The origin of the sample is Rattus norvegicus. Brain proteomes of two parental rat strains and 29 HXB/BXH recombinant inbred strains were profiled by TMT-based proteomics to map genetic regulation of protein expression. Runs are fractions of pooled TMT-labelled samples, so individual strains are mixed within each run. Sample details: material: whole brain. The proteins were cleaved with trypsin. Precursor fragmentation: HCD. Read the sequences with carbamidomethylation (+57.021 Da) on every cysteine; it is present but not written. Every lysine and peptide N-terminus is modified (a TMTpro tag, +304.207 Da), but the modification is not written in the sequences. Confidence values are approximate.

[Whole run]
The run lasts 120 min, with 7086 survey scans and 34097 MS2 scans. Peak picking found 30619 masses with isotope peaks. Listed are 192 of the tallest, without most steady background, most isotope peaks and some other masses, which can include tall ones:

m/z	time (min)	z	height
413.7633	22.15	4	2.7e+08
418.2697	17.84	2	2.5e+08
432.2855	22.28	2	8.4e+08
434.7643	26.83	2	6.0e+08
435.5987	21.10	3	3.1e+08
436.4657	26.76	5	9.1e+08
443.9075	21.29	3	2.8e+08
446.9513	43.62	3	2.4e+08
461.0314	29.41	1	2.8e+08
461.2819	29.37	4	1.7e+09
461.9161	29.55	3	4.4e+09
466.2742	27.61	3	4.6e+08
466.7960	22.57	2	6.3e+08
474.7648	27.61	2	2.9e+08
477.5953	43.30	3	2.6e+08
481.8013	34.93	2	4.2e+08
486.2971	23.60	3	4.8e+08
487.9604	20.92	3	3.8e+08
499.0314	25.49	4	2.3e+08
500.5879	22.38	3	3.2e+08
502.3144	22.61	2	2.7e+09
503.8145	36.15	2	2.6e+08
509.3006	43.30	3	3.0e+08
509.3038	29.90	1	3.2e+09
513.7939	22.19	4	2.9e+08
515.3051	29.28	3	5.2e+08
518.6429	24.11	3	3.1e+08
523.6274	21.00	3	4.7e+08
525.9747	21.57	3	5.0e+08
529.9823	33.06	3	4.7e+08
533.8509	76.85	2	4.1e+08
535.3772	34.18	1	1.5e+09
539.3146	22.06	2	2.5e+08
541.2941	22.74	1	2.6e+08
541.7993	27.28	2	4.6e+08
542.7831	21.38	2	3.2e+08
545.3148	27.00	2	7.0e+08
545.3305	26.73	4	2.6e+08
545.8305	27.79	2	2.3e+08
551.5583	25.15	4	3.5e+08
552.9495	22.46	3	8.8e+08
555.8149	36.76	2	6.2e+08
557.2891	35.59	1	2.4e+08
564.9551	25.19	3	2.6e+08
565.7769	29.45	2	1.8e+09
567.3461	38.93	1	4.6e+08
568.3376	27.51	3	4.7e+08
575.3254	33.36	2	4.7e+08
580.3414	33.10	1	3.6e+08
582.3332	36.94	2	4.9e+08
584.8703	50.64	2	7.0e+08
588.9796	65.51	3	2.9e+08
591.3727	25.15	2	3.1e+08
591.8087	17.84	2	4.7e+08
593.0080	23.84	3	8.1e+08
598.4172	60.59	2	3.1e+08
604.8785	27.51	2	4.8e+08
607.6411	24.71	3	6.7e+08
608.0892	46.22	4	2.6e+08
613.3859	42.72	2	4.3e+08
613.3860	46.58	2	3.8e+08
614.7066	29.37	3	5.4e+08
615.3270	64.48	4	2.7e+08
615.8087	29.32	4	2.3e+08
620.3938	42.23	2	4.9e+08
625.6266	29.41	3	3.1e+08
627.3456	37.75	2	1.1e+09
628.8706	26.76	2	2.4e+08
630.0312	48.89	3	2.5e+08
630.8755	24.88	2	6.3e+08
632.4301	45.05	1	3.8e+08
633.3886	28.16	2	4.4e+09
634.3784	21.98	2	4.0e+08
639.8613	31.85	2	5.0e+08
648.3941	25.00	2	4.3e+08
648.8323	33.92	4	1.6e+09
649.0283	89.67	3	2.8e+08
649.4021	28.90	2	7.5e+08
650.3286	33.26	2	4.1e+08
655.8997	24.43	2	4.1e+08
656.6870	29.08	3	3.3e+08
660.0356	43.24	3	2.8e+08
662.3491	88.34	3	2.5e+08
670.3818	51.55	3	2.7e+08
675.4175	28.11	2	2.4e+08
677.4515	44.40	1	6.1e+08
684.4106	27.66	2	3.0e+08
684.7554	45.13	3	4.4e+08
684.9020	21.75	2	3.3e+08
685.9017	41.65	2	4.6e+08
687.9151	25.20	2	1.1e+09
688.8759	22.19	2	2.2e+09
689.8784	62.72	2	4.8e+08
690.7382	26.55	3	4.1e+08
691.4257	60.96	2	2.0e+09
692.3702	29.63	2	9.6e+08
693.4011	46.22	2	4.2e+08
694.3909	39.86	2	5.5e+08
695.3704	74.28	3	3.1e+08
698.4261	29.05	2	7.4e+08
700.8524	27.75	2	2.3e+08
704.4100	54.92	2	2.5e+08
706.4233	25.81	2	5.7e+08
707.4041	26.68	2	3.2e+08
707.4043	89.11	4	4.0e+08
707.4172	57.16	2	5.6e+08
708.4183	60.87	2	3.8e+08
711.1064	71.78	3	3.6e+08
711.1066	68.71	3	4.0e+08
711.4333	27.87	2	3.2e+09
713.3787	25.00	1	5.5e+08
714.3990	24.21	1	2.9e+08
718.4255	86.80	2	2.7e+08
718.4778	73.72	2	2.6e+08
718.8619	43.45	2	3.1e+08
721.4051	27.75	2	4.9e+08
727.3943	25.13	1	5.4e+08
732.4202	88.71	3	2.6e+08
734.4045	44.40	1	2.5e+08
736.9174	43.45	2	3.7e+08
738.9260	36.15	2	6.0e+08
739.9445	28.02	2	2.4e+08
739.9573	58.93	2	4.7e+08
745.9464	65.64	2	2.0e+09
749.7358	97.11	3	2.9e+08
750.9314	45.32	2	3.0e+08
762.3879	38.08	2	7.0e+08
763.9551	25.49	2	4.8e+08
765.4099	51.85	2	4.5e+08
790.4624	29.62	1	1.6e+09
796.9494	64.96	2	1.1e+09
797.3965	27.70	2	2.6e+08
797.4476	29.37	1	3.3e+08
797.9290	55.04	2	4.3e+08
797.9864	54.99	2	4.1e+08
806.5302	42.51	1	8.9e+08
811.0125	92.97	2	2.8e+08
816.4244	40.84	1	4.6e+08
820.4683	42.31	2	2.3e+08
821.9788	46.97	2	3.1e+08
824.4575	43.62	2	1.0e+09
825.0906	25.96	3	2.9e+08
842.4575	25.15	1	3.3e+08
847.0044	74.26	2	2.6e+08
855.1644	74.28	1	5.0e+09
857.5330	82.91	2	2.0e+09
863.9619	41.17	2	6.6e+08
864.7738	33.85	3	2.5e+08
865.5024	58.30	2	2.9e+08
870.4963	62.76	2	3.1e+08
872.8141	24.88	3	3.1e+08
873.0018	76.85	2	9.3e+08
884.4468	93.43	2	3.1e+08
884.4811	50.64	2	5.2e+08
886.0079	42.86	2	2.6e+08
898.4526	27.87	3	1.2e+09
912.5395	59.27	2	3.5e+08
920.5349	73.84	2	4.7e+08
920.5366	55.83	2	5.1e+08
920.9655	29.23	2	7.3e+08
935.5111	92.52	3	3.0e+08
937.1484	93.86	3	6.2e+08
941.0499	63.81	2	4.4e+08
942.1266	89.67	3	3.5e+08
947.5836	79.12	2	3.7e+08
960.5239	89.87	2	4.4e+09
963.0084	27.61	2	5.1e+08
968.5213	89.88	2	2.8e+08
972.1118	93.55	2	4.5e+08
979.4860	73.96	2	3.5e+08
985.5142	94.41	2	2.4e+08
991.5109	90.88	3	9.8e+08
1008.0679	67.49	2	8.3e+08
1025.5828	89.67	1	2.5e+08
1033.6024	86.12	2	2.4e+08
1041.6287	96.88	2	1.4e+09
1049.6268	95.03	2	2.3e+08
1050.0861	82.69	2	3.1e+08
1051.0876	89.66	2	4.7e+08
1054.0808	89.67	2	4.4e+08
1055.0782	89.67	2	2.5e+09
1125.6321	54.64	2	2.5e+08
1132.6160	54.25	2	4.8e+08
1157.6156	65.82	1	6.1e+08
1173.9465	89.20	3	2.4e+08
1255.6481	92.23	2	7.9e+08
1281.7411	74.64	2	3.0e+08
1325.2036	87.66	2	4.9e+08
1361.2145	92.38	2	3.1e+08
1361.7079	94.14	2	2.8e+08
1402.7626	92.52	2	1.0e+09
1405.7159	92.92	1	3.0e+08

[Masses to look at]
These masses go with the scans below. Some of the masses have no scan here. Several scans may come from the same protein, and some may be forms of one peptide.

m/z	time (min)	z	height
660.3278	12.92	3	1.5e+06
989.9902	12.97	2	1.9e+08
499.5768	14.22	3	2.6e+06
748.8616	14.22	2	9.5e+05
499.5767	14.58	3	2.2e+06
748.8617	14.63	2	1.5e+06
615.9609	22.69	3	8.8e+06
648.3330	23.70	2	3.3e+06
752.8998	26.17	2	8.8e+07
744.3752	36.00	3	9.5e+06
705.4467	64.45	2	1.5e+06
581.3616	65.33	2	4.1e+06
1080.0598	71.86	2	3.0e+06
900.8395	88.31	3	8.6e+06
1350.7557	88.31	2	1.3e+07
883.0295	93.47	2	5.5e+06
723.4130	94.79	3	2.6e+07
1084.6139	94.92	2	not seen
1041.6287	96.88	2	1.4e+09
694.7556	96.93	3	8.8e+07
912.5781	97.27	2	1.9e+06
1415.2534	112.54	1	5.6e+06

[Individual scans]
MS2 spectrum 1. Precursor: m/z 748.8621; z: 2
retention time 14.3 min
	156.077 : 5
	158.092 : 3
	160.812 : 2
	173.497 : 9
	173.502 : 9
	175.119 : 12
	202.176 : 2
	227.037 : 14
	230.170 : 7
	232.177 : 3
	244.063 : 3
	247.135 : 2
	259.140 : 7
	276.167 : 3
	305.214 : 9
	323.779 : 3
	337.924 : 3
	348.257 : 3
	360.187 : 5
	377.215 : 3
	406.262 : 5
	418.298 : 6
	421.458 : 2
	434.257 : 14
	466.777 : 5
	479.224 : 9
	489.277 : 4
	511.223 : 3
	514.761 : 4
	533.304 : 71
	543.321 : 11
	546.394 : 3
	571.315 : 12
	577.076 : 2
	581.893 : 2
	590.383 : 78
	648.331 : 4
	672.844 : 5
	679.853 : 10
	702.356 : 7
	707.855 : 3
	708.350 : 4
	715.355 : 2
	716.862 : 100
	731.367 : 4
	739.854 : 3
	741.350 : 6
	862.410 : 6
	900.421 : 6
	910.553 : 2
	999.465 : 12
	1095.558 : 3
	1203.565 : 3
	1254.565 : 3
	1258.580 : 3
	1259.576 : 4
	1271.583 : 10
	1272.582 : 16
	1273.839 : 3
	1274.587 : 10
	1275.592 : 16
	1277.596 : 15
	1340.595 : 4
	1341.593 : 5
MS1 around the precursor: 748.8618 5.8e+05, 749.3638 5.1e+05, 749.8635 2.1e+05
Explained peaks:
- y1 +R, 175.119
- y2 +T, 276.167
- y3 +T, 377.215
- y5 +GV, 533.304
- y6 +D, 648.331
- b1 +E, 434.257
- b2 +H, 571.315
- b3 +M, 702.356
- b6 2+ +M[Oxidation]DG, 511.223
- y1-NH3, 158.092
- y2-NH3, 259.140
- y3-NH3, 360.187
- y7-CH4SO, 731.367
- y8-CH4SO, 862.410
- y9-CH4SO, 999.465
- b5-CH4SO, 900.421
- a1, 406.262
- a2, 543.321
- prec-CH4SO 2+, 716.862
- prec-H2O 2+, 739.854
- tag ion, 305.214
Best match: EHMM[Oxidation]DGVTTR
Conf.: very likely
Other possibilities: none
From: Protein kinase C alpha type (Prkca, P05696)

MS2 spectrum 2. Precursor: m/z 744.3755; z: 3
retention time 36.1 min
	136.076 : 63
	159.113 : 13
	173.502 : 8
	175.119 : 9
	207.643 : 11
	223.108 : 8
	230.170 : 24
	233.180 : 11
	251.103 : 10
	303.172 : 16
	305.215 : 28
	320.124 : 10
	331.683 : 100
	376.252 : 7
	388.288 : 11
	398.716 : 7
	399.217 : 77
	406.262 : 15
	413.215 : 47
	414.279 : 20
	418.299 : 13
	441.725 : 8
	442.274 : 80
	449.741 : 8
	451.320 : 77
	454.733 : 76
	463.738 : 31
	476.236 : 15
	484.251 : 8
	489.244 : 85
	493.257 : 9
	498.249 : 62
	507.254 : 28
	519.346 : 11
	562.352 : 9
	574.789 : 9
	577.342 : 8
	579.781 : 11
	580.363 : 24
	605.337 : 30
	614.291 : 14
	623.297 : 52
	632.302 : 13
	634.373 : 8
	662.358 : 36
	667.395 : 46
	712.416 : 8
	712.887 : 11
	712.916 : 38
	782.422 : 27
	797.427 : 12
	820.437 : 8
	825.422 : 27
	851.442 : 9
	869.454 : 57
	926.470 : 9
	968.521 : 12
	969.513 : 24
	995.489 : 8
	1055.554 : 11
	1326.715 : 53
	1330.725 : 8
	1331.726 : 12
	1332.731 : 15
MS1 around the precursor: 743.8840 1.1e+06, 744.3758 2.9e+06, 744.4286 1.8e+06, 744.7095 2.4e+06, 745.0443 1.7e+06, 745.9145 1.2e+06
Explained peaks:
- y1 +K, 451.320
- y2 +E, 580.363
- y3 +S, 667.395
- y4 +D, 782.422
- y5 +S, 869.454
- y6 +V, 968.521
- y7 +S, 1055.554
- b1 +H, 442.274
- b2 +Y, 605.337
- b2 2+, 303.172
- b3 +G, 662.358
- b3 2+, 331.683
- b4 +Y, 825.422
- b4 2+, 413.215
- b5 +T, 926.470
- b5 2+, 463.738
- b6 2+ +S, 507.254
- b8 2+ +YS, 632.302
- y2-H2O, 562.352
- y5-H2O, 851.442
- b5-H2O 2+, 454.733
- b6-H2O, 995.489
- b6-H2O 2+, 498.249
- b7-H2O 2+, 579.781
- b8-H2O 2+, 623.297
- a1, 414.279
- a2, 577.342
- a4, 797.427
- internal SY-CO, 223.108
- internal SY, 251.103
- Imm-Y, 136.076
- tag ion, 305.215
Best match: HYGYTSYSVSDSEK
Conf.: near certain
Other possibilities: none
From: Cathepsin B (Ctsb, P00787)

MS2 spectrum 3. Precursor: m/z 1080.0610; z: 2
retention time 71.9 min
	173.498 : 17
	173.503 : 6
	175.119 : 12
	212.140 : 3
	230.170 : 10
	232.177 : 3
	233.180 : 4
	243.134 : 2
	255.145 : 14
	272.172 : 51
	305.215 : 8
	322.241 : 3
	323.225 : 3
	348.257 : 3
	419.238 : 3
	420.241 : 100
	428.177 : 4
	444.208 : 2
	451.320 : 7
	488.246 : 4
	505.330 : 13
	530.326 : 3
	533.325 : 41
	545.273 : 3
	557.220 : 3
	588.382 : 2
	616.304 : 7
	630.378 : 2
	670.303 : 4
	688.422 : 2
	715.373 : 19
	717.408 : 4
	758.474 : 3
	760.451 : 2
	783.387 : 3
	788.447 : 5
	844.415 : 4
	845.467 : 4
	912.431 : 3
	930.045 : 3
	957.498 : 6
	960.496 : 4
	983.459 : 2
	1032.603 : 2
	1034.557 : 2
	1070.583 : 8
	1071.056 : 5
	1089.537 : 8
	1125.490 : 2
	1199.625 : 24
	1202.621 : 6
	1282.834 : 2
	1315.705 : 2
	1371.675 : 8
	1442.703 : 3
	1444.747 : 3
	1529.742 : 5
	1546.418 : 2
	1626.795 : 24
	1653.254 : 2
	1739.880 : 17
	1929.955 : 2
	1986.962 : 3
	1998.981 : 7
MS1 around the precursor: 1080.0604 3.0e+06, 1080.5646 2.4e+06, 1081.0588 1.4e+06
Explained peaks:
- y1 +R, 175.119
- y2 +P, 272.172
- y4 +SE, 488.246
- y5 +Q, 616.304
- y6 +V, 715.373
- y7 +E, 844.415
- y8 +L, 957.498
- y9 +I, 1070.583
- y10 +E, 1199.625
- y12 +GD, 1371.675
- y13 +A, 1442.703
- y14 +S, 1529.742
- y15 +P, 1626.795
- y16 +L, 1739.880
- b1 +D, 420.241
- b2 +L, 533.325
- b3 +P, 630.378
- b4 +S, 717.408
- b5 +A, 788.447
- b6 +G, 845.467
- b7 +D, 960.496
- b8 +E, 1089.537
- b9 +I, 1202.621
- b10 +L, 1315.705
- b11 +E, 1444.747
- y2-NH3, 255.145
- a2, 505.330
- a5, 760.451
- prec-H2O 2+, 1071.056
- internal EI, 243.134
- internal PSAGD, 428.177
- internal EVQS, 444.208
- internal PSAGDE, 557.220
- tag ion, 305.215
Best match: DLPSAGDEILEVQSEPR
Conf.: near certain
Other possibilities: none
From: Translation initiation factor IF-2, mitochondrial (Mtif2, A0ABZ3NN93)

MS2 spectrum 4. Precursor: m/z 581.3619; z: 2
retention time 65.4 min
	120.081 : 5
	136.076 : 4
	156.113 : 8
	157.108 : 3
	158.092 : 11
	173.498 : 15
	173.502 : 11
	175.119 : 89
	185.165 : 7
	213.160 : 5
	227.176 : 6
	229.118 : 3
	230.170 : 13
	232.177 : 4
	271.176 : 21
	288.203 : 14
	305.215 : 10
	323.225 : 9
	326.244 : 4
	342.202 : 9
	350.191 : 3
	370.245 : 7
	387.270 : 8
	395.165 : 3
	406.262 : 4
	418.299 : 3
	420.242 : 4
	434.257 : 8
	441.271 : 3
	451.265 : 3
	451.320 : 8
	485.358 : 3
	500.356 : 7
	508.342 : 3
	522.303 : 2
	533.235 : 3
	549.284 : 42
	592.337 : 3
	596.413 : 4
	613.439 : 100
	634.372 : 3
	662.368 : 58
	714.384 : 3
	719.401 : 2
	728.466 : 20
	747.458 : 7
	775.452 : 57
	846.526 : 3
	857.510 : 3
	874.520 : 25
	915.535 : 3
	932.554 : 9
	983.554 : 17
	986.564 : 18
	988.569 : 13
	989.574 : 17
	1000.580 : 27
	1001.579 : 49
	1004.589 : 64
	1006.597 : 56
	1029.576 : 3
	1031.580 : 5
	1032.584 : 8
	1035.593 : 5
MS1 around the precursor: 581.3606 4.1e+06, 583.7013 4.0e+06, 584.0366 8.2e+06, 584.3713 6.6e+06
Explained peaks:
- y1 +R, 175.119
- y2 +L, 288.203
- y3 +V, 387.270
- y4 +L, 500.356
- y5 +L, 613.439
- y6 +D, 728.466
- b1 +E, 434.257
- b2 +D, 549.284
- b3 +L, 662.368
- b4 +L, 775.452
- b5 +V, 874.520
- y1-H2O, 157.108
- y1-NH3, 158.092
- y2-NH3, 271.176
- y3-NH3, 370.245
- y5-NH3, 596.413
- a1, 406.262
- a3, 634.372
- a4, 747.458
- a5, 846.526
- internal LV-CO, 185.165
- internal LV, 213.160
- internal LL, 227.176
- internal DL, 229.118
- internal LLV, 326.244
- internal DLL, 342.202
- internal DLLV, 441.271
- tag ion, 305.215
Best match: EDLLVLR
Conf.: near certain
Other possibilities: none
From: Cohesin subunit SA (Stag1, A0A8I6ADB5)

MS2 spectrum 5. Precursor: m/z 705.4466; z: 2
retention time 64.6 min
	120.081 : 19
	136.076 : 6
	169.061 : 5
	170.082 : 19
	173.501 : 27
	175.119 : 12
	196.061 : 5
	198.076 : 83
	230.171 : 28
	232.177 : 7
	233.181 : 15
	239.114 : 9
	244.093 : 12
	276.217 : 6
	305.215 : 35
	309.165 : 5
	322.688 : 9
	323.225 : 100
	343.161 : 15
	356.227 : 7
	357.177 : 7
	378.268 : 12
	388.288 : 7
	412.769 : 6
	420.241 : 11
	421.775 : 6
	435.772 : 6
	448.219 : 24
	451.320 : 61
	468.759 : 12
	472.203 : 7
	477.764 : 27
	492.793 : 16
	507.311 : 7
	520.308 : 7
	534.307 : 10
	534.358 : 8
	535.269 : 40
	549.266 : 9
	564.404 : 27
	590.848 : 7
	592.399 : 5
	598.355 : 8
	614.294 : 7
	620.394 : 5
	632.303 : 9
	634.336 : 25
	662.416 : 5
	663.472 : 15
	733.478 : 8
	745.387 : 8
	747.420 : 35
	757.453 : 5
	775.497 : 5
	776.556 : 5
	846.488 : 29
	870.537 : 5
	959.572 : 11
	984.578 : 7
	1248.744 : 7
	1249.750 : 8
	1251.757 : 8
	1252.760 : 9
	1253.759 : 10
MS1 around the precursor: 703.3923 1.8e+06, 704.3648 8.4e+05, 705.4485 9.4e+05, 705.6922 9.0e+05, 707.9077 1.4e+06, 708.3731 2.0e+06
Explained peaks:
- y1 +K, 451.320
- y2 +I, 564.404
- y3 +V, 663.472
- y4 +L, 776.556
- b1 +D, 420.241
- b2 +D, 535.269
- b3 +V, 634.336
- b4 +L, 747.420
- b5 +V, 846.488
- b6 +I, 959.572
- tag ion, 305.215
Best match: DDVLVIK
Conf.: near certain
Other possibilities: none
From: Translation initiation factor IF-2, mitochondrial (Mtif2, A0ABZ3NN93)

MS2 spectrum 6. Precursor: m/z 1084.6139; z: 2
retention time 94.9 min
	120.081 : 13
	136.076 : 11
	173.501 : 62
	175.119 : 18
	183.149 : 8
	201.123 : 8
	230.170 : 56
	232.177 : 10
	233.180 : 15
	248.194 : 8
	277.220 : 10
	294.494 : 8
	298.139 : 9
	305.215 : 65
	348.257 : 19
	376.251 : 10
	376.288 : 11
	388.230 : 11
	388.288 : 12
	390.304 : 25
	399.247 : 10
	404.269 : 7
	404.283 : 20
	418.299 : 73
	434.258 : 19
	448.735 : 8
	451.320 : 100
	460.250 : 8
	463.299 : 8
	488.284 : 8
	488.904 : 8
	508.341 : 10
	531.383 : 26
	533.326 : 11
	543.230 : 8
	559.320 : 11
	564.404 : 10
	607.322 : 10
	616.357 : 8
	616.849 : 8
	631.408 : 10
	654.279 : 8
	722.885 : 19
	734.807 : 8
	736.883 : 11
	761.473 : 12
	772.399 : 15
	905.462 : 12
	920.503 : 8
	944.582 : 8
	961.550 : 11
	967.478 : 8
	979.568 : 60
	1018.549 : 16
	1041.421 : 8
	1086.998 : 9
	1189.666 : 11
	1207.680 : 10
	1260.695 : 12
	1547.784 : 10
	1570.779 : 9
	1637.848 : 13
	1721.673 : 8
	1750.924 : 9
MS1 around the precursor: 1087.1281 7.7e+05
Explained peaks:
- y1 +R, 175.119
- y4 +LAE, 488.284
- y5 +A, 559.320
- y9, 979.568
- y11 +ID, 1207.680
- y15, 1637.848
- y16 +L, 1750.924
- b1 +I, 418.299
- b2 +L, 531.383
- b4 +TE, 761.473
- b6 +AE, 961.550
- b8 +ID, 1189.666
- b9 +A, 1260.695
- a1, 390.304
- tag ion, 305.215
Best match: ILTEAEIDAHLVALAER
Conf.: near certain
Other possibilities: none
From: Proteasome subunit alpha type-6 (Psma6, P60901)

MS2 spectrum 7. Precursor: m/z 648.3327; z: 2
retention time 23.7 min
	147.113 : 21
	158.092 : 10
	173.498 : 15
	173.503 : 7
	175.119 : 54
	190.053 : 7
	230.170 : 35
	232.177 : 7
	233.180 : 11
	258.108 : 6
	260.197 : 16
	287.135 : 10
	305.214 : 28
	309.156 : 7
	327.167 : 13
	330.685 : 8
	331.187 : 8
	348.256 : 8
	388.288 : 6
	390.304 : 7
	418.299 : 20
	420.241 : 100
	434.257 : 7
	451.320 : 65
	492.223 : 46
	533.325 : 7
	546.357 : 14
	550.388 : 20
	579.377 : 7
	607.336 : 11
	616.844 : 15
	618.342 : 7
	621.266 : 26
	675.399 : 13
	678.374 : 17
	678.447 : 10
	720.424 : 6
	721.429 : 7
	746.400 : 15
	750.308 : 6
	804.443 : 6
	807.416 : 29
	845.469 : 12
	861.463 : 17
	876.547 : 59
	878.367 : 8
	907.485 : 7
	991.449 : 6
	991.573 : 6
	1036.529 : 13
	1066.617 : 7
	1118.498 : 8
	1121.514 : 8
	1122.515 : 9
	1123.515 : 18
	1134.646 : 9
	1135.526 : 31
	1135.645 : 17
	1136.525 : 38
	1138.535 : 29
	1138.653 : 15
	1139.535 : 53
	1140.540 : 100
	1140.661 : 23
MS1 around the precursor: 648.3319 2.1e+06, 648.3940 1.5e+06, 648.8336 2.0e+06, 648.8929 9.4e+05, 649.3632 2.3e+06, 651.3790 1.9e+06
Explained peaks:
- y1 +R, 175.119
- y4 +GME, 492.223
- y5 +E, 621.266
- y6 +E, 750.308
- y7 +Q, 878.367
- b1 +L, 418.299
- b2 +Q, 546.357
- b3 +E, 675.399
- b4 +E, 804.443
- b5 +G, 861.463
- y1-NH3, 158.092
- y2-NH3, 287.135
- a1, 390.304
- tag ion, 305.214
Best match: LQEEGMER
Conf.: near certain
Other possibilities: none
From: E3 ubiquitin-protein ligase LRSAM1 (Lrsam1, A0A8I6AEY5)

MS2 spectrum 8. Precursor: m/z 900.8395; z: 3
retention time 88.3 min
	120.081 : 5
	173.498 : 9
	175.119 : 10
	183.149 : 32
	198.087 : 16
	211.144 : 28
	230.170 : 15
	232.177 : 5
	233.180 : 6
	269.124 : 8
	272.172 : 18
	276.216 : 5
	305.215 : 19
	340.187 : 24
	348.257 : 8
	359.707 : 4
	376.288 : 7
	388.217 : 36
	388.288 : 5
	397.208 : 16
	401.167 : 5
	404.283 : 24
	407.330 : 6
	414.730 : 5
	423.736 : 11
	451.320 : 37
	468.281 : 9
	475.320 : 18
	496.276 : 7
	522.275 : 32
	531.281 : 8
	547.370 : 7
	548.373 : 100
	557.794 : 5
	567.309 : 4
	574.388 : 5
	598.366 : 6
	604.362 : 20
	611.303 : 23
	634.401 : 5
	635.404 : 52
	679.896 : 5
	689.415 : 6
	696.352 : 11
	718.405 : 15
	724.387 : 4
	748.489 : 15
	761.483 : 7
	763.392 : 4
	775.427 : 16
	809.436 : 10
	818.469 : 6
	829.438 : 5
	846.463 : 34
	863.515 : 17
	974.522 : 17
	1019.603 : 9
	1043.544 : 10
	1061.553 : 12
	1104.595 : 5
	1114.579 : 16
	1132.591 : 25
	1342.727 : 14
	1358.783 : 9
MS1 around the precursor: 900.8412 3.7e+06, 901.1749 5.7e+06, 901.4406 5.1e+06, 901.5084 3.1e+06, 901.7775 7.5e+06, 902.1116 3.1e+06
Explained peaks:
- y1 +K, 451.320
- y2 +P, 548.373
- y3 +S, 635.404
- y4 +I, 748.489
- y5 +D, 863.515
- y7 +GV, 1019.603
- y10 +PLE, 1358.783
- y10 2+, 679.896
- b1 +V, 404.283
- b2 +A, 475.320
- b3 +E, 604.362
- b4 +N, 718.405
- b5 +G, 775.427
- b6 +A, 846.463
- b7 +Q, 974.522
- b8 +S, 1061.553
- b9 +A, 1132.591
- b11 +PL, 1342.727
- y19-H2O 2+, 1104.595
- b6-NH3, 829.438
- b8-H2O, 1043.544
- b9-H2O, 1114.579
- a1, 376.288
- a6, 818.469
- internal PL-CO, 183.149
- internal PL, 211.144
- internal PLE, 340.187
- internal PLEG, 397.208
- internal EGVD, 401.167
- internal PLEGV, 496.276
- internal PLEGVD, 611.303
- tag ion, 305.215
Best match: VAENGAQSAPLPLEGVDISPK
Conf.: near certain
Other possibilities: none
From: Peptidyl-prolyl cis-trans isomerase FKBP4 (Fkbp4, Q9QVC8)

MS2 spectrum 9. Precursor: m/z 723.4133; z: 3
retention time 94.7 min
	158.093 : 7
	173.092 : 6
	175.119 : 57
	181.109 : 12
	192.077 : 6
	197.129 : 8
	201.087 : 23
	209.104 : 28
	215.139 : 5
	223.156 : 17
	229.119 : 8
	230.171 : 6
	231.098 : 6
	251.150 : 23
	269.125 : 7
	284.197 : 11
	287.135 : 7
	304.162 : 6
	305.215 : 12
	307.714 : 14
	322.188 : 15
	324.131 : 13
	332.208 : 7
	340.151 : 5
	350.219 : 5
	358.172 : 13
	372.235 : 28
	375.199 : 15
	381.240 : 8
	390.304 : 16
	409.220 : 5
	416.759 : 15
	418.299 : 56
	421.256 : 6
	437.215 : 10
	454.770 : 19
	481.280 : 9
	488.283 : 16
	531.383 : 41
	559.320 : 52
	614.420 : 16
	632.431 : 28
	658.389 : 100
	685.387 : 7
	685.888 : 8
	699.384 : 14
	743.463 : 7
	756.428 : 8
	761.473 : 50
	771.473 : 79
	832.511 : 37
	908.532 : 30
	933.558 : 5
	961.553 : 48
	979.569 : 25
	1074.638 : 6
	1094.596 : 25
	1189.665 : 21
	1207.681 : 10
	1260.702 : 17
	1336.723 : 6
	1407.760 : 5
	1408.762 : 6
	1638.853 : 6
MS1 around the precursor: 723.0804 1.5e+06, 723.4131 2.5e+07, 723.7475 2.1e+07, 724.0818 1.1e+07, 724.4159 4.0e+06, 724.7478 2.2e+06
The same neutral mass as scan 6, in a different charge state and at about the same time. Shared peaks include that scan's b6, b8, b9, y1, y4, y5, y9 and y11.
Explained peaks:
- y1 +R, 175.119
- y2 +E, 304.162
- y3 +A, 375.199
- y4 +L, 488.283
- y5 +A, 559.320
- y6 +V, 658.389
- y7 +L, 771.473
- y8 +H, 908.532
- y8 2+, 454.770
- y9 +A, 979.569
- y10 +D, 1094.596
- y11 +I, 1207.681
- y12 +E, 1336.723
- y13 +A, 1407.760
- b1 +I, 418.299
- b2 +L, 531.383
- b3 +T, 632.431
- b4 +E, 761.473
- b5 +A, 832.511
- b6 +E, 961.553
- b7 +I, 1074.638
- b8 +D, 1189.665
- b9 +A, 1260.702
- b10 2+ +H, 699.384
- y1-NH3, 158.093
- y2-NH3, 287.135
- y3-NH3, 358.172
- y9-H2O 2+, 481.280
- b3-H2O, 614.420
- b4-H2O, 743.463
- a1, 390.304
- a6, 933.558
- internal EA-CO, 173.092
- internal AH-CO, 181.109
- internal LT-H2O, 197.129
- internal EA, 201.087
- internal AH, 209.104
- internal LT, 215.139
- internal HL-CO, 223.156
- internal ID, 229.119
- internal TE, 231.098
- internal HL, 251.150
- internal LVA, 284.197
- internal AHL, 322.188
- internal DAH, 324.131
- internal HLV, 350.219
- internal AHLV, 421.256
- internal IDAH, 437.215
- tag ion, 305.215
- y13 M+1, 1408.762
Best match: ILTEAEIDAHLVALAER
Conf.: near certain
Other possibilities: none
From: Proteasome subunit alpha type-6 (Psma6, P60901)

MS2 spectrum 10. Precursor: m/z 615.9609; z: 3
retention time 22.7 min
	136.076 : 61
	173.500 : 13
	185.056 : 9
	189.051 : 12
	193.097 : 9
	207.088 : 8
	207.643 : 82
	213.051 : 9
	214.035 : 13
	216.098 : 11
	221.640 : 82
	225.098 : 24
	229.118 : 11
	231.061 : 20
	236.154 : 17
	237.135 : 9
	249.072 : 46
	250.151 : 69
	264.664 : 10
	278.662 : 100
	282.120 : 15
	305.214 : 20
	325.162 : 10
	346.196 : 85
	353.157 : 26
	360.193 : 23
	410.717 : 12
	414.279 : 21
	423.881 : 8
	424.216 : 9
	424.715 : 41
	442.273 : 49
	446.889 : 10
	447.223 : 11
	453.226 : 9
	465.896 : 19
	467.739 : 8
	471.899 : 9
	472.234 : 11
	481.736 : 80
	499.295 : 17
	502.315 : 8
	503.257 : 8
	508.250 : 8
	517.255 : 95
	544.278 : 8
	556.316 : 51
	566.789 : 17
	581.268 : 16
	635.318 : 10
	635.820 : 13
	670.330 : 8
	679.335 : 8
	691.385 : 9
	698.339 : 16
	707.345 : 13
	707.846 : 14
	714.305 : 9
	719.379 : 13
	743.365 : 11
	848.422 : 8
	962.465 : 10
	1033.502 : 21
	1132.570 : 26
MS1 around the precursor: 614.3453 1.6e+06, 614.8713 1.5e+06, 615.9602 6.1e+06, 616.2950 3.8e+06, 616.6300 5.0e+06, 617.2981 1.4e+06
Explained peaks:
- y2 +DD, 249.072
- y7, 714.305
- b1 +H, 442.273
- b1 2+, 221.640
- b2 +G, 499.295
- b2 2+, 250.151
- b3 +G, 556.316
- b3 2+, 278.662
- b4 +Y, 719.379
- b4 2+, 360.193
- b5 +E, 848.422
- b5 2+, 424.715
- b6 +N, 962.465
- b6 2+, 481.736
- b7 +A, 1033.502
- b7 2+, 517.255
- b8 +V, 1132.570
- b8 2+, 566.789
- b9 2+ +H, 635.318
- b11 2+ +SG, 707.345
- y2-H2O, 231.061
- b7-H2O 2+, 508.250
- b11-H2O 2+, 698.339
- a1, 414.279
- a4, 691.385
- internal HS-H2O, 207.088
- internal SGA, 216.098
- internal HS, 225.098
- internal LD, 229.118
- internal VH, 237.135
- internal HSG, 282.120
- internal HSGA, 353.157
- Imm-Y, 136.076
- tag ion, 305.214
- b9 2+ M+1, 635.820
- b11 2+ M+1, 707.846
Best match: HGGYENAVHSGALDD
Conf.: near certain
Other possibilities: none
From: T-complex protein 1 subunit alpha (Tcp1, P28480)

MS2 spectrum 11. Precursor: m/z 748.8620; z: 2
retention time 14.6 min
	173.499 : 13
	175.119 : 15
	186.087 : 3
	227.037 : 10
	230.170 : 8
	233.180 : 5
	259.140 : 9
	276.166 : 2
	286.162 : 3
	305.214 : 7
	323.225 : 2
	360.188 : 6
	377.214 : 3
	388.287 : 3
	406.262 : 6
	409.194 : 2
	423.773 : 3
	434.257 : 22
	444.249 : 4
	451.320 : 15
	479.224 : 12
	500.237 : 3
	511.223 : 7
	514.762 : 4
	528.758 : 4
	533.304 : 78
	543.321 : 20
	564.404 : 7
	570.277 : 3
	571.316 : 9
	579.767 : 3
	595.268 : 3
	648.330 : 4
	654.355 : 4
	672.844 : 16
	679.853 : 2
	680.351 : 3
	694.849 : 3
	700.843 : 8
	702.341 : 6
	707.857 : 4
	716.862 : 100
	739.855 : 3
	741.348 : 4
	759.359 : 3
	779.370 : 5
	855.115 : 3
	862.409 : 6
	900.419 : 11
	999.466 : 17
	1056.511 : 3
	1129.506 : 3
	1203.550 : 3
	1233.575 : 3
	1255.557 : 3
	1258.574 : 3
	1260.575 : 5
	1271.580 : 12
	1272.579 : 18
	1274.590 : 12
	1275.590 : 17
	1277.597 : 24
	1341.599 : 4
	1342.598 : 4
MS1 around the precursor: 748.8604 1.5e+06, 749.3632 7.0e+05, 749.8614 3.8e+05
Same precursor as scan 1 and at about the same time. A modification may sit on another residue here, which would move the fragments between the two sites. Shared peaks include that scan's b1, b2, b6 2+, y1, y2, y3, y5 and y6.
Explained peaks:
- y1 +R, 175.119
- y2 +T, 276.166
- y3 +T, 377.214
- y5 +GV, 533.304
- y6 +D, 648.330
- y7 +M, 779.370
- b1 +E, 434.257
- b2 +H, 571.316
- b6 2+, 511.223
- y2-NH3, 259.140
- y3-NH3, 360.188
- y8-CH4SO, 862.409
- y9-CH4SO, 999.466
- b3-CH4SO, 654.355
- b5-CH4SO, 900.419
- b7-CH4SO, 1056.511
- b8-H2O, 1203.550
- a1, 406.262
- a2, 543.321
- prec-CH4SO 2+, 716.862
- prec-H2O 2+, 739.855
- tag ion, 305.214
Best match: EHM[Oxidation]MDGVTTR
Conf.: very likely
Other possibilities: none
From: Protein kinase C alpha type (Prkca, P05696)

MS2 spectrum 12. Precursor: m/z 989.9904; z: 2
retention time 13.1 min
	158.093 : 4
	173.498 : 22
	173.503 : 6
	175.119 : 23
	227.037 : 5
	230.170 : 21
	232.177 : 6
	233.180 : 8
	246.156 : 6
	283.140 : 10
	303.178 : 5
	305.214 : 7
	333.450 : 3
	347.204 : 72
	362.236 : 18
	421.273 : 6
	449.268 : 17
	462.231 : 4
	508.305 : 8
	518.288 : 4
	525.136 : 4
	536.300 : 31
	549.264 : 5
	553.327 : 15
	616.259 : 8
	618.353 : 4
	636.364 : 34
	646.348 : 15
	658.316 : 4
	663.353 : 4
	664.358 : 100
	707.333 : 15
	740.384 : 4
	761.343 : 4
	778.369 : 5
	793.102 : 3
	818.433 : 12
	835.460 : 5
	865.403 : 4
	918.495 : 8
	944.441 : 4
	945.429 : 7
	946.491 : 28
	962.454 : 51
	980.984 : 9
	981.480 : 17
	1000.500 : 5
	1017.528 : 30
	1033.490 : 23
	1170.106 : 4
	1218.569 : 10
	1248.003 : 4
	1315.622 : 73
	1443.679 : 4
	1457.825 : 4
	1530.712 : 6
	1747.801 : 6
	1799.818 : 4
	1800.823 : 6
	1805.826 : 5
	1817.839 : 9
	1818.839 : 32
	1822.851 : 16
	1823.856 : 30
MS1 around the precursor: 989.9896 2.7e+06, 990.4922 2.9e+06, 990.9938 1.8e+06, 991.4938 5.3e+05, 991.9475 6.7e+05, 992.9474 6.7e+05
Explained peaks:
- y1 +R, 175.119
- y2 +A, 246.156
- y3 +T, 347.204
- y4 +D, 462.231
- y5 +S, 549.264
- y7 +GT, 707.333
- y8 +A, 778.369
- y9 +S, 865.403
- y10 +P, 962.454
- y11 +A, 1033.490
- y13 +GQ, 1218.569
- y14 +P, 1315.622
- y14 2+, 658.316
- y15 +Q, 1443.679
- y16 +S, 1530.712
- b1 +G, 362.236
- b2 +S, 449.268
- b3 +S, 536.300
- b4 +Q, 664.358
- b6 +PG, 818.433
- b7 +Q, 946.491
- b8 +A, 1017.528
- y1-NH3, 158.093
- y8-NH3, 761.343
- y10-H2O, 944.441
- y10-NH3, 945.429
- b3-H2O, 518.288
- b4-H2O, 646.348
- b8-NH3, 1000.500
- a2, 421.273
- a3, 508.305
- a4, 636.364
- a7, 918.495
- prec-H2O 2+, 980.984
- prec-NH3 2+, 981.480
- internal QPG, 283.140
- tag ion, 305.214
Best match: GSSQPGQAPSAGTSDTAR
Conf.: near certain
Other possibilities: none
From: Breast carcinoma-amplified sequence 1 homolog (Bcas1, Q3ZB98)

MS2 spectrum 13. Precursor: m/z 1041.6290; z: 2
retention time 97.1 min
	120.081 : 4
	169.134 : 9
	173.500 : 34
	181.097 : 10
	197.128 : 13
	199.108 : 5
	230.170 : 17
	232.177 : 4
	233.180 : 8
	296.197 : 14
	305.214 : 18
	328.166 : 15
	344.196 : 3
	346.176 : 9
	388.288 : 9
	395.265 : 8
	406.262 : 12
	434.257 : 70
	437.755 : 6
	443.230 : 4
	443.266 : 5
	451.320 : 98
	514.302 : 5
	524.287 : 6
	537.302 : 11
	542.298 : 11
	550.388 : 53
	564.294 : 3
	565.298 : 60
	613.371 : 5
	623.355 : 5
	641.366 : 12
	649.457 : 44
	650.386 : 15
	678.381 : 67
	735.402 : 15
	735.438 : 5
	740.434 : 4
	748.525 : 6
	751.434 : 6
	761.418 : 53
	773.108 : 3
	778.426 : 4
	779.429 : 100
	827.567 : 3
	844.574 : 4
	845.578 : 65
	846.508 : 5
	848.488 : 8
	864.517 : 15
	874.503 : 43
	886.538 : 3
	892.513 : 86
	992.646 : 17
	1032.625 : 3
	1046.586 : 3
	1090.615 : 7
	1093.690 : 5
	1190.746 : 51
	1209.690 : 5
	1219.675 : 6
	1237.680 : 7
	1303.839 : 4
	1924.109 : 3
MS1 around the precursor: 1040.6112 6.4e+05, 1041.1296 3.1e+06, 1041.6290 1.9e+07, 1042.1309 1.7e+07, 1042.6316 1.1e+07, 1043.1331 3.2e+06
Explained peaks:
- y1 +K, 451.320
- y2 +V, 550.388
- y3 +V, 649.457
- y4 +V, 748.525
- y5 +P, 845.578
- y6 +F, 992.646
- y7 +T, 1093.690
- y8 +P, 1190.746
- y9 +L, 1303.839
- b1 +E, 434.257
- b2 +M, 565.298
- b3 +L, 678.381
- b4 +T, 779.429
- b5 +L, 892.513
- b7 +PT, 1090.615
- b8 +F, 1237.680
- b4-H2O, 761.418
- b5-H2O, 874.503
- b8-H2O, 1219.675
- a1, 406.262
- a2, 537.302
- a3, 650.386
- a4, 751.434
- a5, 864.517
- a8, 1209.690
- prec-H2O 2+, 1032.625
- internal PV-CO, 169.134
- internal PT-H2O, 181.097
- internal PV, 197.128
- internal PT, 199.108
- internal PVV, 296.197
- internal MLT-H2O, 328.166
- internal FPV, 344.196
- internal MLT, 346.176
- internal PVVV, 395.265
- internal PTFP, 443.230
- internal FPVV, 443.266
- internal PTFPV, 542.298
- internal PTFPVV, 641.366
- Imm-F, 120.081
- tag ion, 305.214
Best match: EMLTLPTFPVVVK
Conf.: near certain
Other possibilities: none
From: Synapsin-2 (Syn2, Q63537)

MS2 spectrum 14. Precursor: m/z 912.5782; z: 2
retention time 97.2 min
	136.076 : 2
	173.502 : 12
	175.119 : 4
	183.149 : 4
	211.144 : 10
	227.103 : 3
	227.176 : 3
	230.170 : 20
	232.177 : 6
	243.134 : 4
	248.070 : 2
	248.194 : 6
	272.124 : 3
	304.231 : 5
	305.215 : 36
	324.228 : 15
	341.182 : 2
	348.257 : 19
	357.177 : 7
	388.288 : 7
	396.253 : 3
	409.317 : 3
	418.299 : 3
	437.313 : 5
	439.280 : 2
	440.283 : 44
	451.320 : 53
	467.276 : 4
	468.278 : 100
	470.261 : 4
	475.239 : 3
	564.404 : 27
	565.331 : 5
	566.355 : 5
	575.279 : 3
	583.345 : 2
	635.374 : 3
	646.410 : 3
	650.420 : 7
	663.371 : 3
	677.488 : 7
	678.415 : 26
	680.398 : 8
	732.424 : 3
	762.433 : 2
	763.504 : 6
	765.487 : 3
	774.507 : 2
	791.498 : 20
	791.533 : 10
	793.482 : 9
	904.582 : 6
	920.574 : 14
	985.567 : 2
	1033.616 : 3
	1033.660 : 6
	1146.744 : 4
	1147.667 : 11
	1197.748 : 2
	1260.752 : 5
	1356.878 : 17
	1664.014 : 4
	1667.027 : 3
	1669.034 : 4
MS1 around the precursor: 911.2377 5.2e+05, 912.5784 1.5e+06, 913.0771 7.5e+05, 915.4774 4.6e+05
Explained peaks:
- y1 +K, 451.320
- y2 +I, 564.404
- y3 +I, 677.488
- y4 +N, 791.533
- y5 +E, 920.574
- y6 +L, 1033.660
- y7 +L, 1146.744
- y9 +PL, 1356.878
- b1 +Y, 468.278
- b2 +P, 565.331
- b3 +L, 678.415
- b4 +L, 791.498
- b5 +L, 904.582
- b6 +E, 1033.616
- b7 +N, 1147.667
- b8 +I, 1260.752
- y4-NH3, 774.507
- a1, 440.283
- a3, 650.420
- a4, 763.504
- internal PL-CO, 183.149
- internal PL, 211.144
- internal LL, 227.176
- internal LE, 243.134
- internal PLL, 324.228
- internal LEN, 357.177
- internal PLLL, 437.313
- internal LLEN, 470.261
- internal PLLLE, 566.355
- internal PLLLEN, 680.398
- Imm-Y, 136.076
- tag ion, 305.215
Best match: YPLLLENIIK
Conf.: near certain
Other possibilities: none
From: Rho guanine nucleotide exchange factor 11 (Arhgef11, Q9ES67)

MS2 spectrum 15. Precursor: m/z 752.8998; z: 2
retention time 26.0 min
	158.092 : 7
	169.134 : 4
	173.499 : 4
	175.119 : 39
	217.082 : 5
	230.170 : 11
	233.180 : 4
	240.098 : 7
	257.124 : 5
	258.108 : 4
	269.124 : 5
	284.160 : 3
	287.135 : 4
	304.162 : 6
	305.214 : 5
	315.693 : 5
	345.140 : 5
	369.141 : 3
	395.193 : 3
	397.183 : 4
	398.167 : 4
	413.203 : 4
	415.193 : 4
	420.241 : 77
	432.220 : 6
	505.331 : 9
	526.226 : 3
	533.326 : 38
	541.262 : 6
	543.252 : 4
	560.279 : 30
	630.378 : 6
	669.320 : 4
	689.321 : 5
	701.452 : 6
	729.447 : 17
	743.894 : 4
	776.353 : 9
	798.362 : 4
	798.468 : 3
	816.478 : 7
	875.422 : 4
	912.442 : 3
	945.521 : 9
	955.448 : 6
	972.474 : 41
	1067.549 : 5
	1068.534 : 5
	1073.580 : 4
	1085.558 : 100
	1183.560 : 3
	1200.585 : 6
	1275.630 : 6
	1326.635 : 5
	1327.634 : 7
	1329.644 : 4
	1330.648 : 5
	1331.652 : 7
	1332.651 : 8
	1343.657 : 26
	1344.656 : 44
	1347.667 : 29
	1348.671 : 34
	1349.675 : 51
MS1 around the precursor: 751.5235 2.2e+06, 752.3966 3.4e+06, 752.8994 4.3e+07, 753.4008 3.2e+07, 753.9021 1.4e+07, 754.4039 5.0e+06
Explained peaks:
- y1 +R, 175.119
- y2 +E, 304.162
- y3 +Q, 432.220
- y4 +Q, 560.279
- y5 +E, 689.321
- y6 +S, 776.353
- y7 +V, 875.422
- y8 +P, 972.474
- y9 +L, 1085.558
- b1 +D, 420.241
- b2 +L, 533.326
- b3 +P, 630.378
- b4 +V, 729.447
- b5 +S, 816.478
- b6 +E, 945.521
- b7 +Q, 1073.580
- y1-NH3, 158.092
- y2-NH3, 287.135
- y3-NH3, 415.193
- y4-NH3, 543.252
- y8-NH3, 955.448
- y9-H2O, 1067.549
- y9-NH3, 1068.534
- b5-H2O, 798.468
- a2, 505.331
- a4, 701.452
- prec-H2O 2+, 743.894
- internal SE, 217.082
- internal EQ-H2O, 240.098
- internal QQ, 257.124
- internal EQ, 258.108
- internal PVS, 284.160
- internal SEQ, 345.140
- internal PVSE, 413.203
- internal PVSEQ, 541.262
- internal PVSEQQ, 669.320
- tag ion, 305.214
Best match: DLPVSEQQER
Conf.: near certain
Other possibilities: none
From: 26S proteasome non-ATPase regulatory subunit 13 (Psmd13, B0BN93)

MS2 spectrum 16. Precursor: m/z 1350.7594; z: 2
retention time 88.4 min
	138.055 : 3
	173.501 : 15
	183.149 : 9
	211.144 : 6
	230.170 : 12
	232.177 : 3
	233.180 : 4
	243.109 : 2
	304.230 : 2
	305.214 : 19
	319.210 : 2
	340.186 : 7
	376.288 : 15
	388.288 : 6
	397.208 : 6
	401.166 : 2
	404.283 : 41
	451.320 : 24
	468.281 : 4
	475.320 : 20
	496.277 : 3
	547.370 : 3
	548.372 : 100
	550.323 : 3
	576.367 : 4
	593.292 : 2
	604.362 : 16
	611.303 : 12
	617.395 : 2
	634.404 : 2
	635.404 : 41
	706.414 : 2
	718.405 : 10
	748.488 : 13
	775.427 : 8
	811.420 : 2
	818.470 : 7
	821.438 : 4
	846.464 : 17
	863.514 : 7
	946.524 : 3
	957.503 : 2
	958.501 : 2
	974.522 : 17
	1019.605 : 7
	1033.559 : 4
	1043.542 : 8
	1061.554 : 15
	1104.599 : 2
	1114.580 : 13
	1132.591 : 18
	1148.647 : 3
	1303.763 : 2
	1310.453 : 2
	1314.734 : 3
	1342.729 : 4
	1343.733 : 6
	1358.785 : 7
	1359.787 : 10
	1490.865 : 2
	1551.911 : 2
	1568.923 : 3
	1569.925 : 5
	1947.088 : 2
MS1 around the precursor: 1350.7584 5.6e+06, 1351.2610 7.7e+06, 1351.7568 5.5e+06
Same neutral mass as scan 8, at another charge and at about the same time. Recurring here: scan 8's b11, y1, y2, y3, y4, y5, y7 and y10.
Explained peaks:
- y1 +K, 451.320
- y2 +P, 548.372
- y3 +S, 635.404
- y4 +I, 748.488
- y5 +D, 863.514
- y7 +GV, 1019.605
- y8 +E, 1148.647
- y10 +PL, 1358.785
- y12 +PL, 1568.923
- b1 +V, 404.283
- b2 +A, 475.320
- b3 +E, 604.362
- b4 +N, 718.405
- b5 +G, 775.427
- b6 +A, 846.464
- b7 +Q, 974.522
- b8 +S, 1061.554
- b9 +A, 1132.591
- b11 +PL, 1342.729
- y3-H2O, 617.395
- y19-H2O 2+, 1104.599
- b7-NH3, 957.503
- b8-H2O, 1043.542
- b9-H2O, 1114.580
- a1, 376.288
- a3, 576.367
- a6, 818.470
- a7, 946.524
- a8, 1033.559
- a11, 1314.734
- internal PL-CO, 183.149
- internal PL, 211.144
- internal NGA, 243.109
- internal PLE, 340.186
- internal PLEG, 397.208
- internal EGVD, 401.166
- internal PLEGV, 496.277
- internal PLPLE, 550.323
- internal PLEGVD, 611.303
- tag ion, 305.214
- b11 M+1, 1343.733
- y10 M+1, 1359.787
Best match: VAENGAQSAPLPLEGVDISPK
Conf.: near certain
Other possibilities: none
From: Peptidyl-prolyl cis-trans isomerase FKBP4 (Fkbp4, Q9QVC8)

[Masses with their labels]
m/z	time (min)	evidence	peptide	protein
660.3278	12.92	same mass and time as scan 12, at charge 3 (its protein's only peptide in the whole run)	GSSQPGQAPSAGTSDTAR	Bcas1 (rests on one peptide)
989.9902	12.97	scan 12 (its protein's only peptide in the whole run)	GSSQPGQAPSAGTSDTAR	Bcas1 (rests on one peptide)
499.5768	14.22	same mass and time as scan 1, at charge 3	EHMM[Oxidation]DGVTTR	Prkca
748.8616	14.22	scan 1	EHMM[Oxidation]DGVTTR	Prkca
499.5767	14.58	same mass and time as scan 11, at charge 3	EHM[Oxidation]MDGVTTR	Prkca
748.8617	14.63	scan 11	EHM[Oxidation]MDGVTTR	Prkca
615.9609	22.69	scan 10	HGGYENAVHSGALDD	Tcp1
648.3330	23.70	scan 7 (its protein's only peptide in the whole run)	LQEEGMER	Lrsam1 (rests on one peptide)
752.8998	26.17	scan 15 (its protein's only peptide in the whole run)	DLPVSEQQER	Psmd13 (rests on one peptide)
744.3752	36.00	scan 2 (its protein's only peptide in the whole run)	HYGYTSYSVSDSEK	Ctsb (rests on one peptide)
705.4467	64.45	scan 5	DDVLVIK	Mtif2
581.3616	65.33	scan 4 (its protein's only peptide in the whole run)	EDLLVLR	Stag1 (rests on one peptide)
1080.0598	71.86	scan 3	DLPSAGDEILEVQSEPR	Mtif2
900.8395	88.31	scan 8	VAENGAQSAPLPLEGVDISPK	Fkbp4
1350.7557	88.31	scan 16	VAENGAQSAPLPLEGVDISPK	Fkbp4
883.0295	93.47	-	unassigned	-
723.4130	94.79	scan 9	ILTEAEIDAHLVALAER	Psma6
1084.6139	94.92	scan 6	ILTEAEIDAHLVALAER	Psma6
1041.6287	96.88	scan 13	EMLTLPTFPVVVK	Syn2
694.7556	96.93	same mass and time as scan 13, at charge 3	EMLTLPTFPVVVK	Syn2
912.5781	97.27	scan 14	YPLLLENIIK	Arhgef11
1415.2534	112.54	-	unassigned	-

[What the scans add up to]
- Scans 3 and 5: 2 peptides of Translation initiation factor IF-2, mitochondrial (Mtif2, A0ABZ3NN93). These scans cover residues 426-442 and 684-690 of its 730 residues.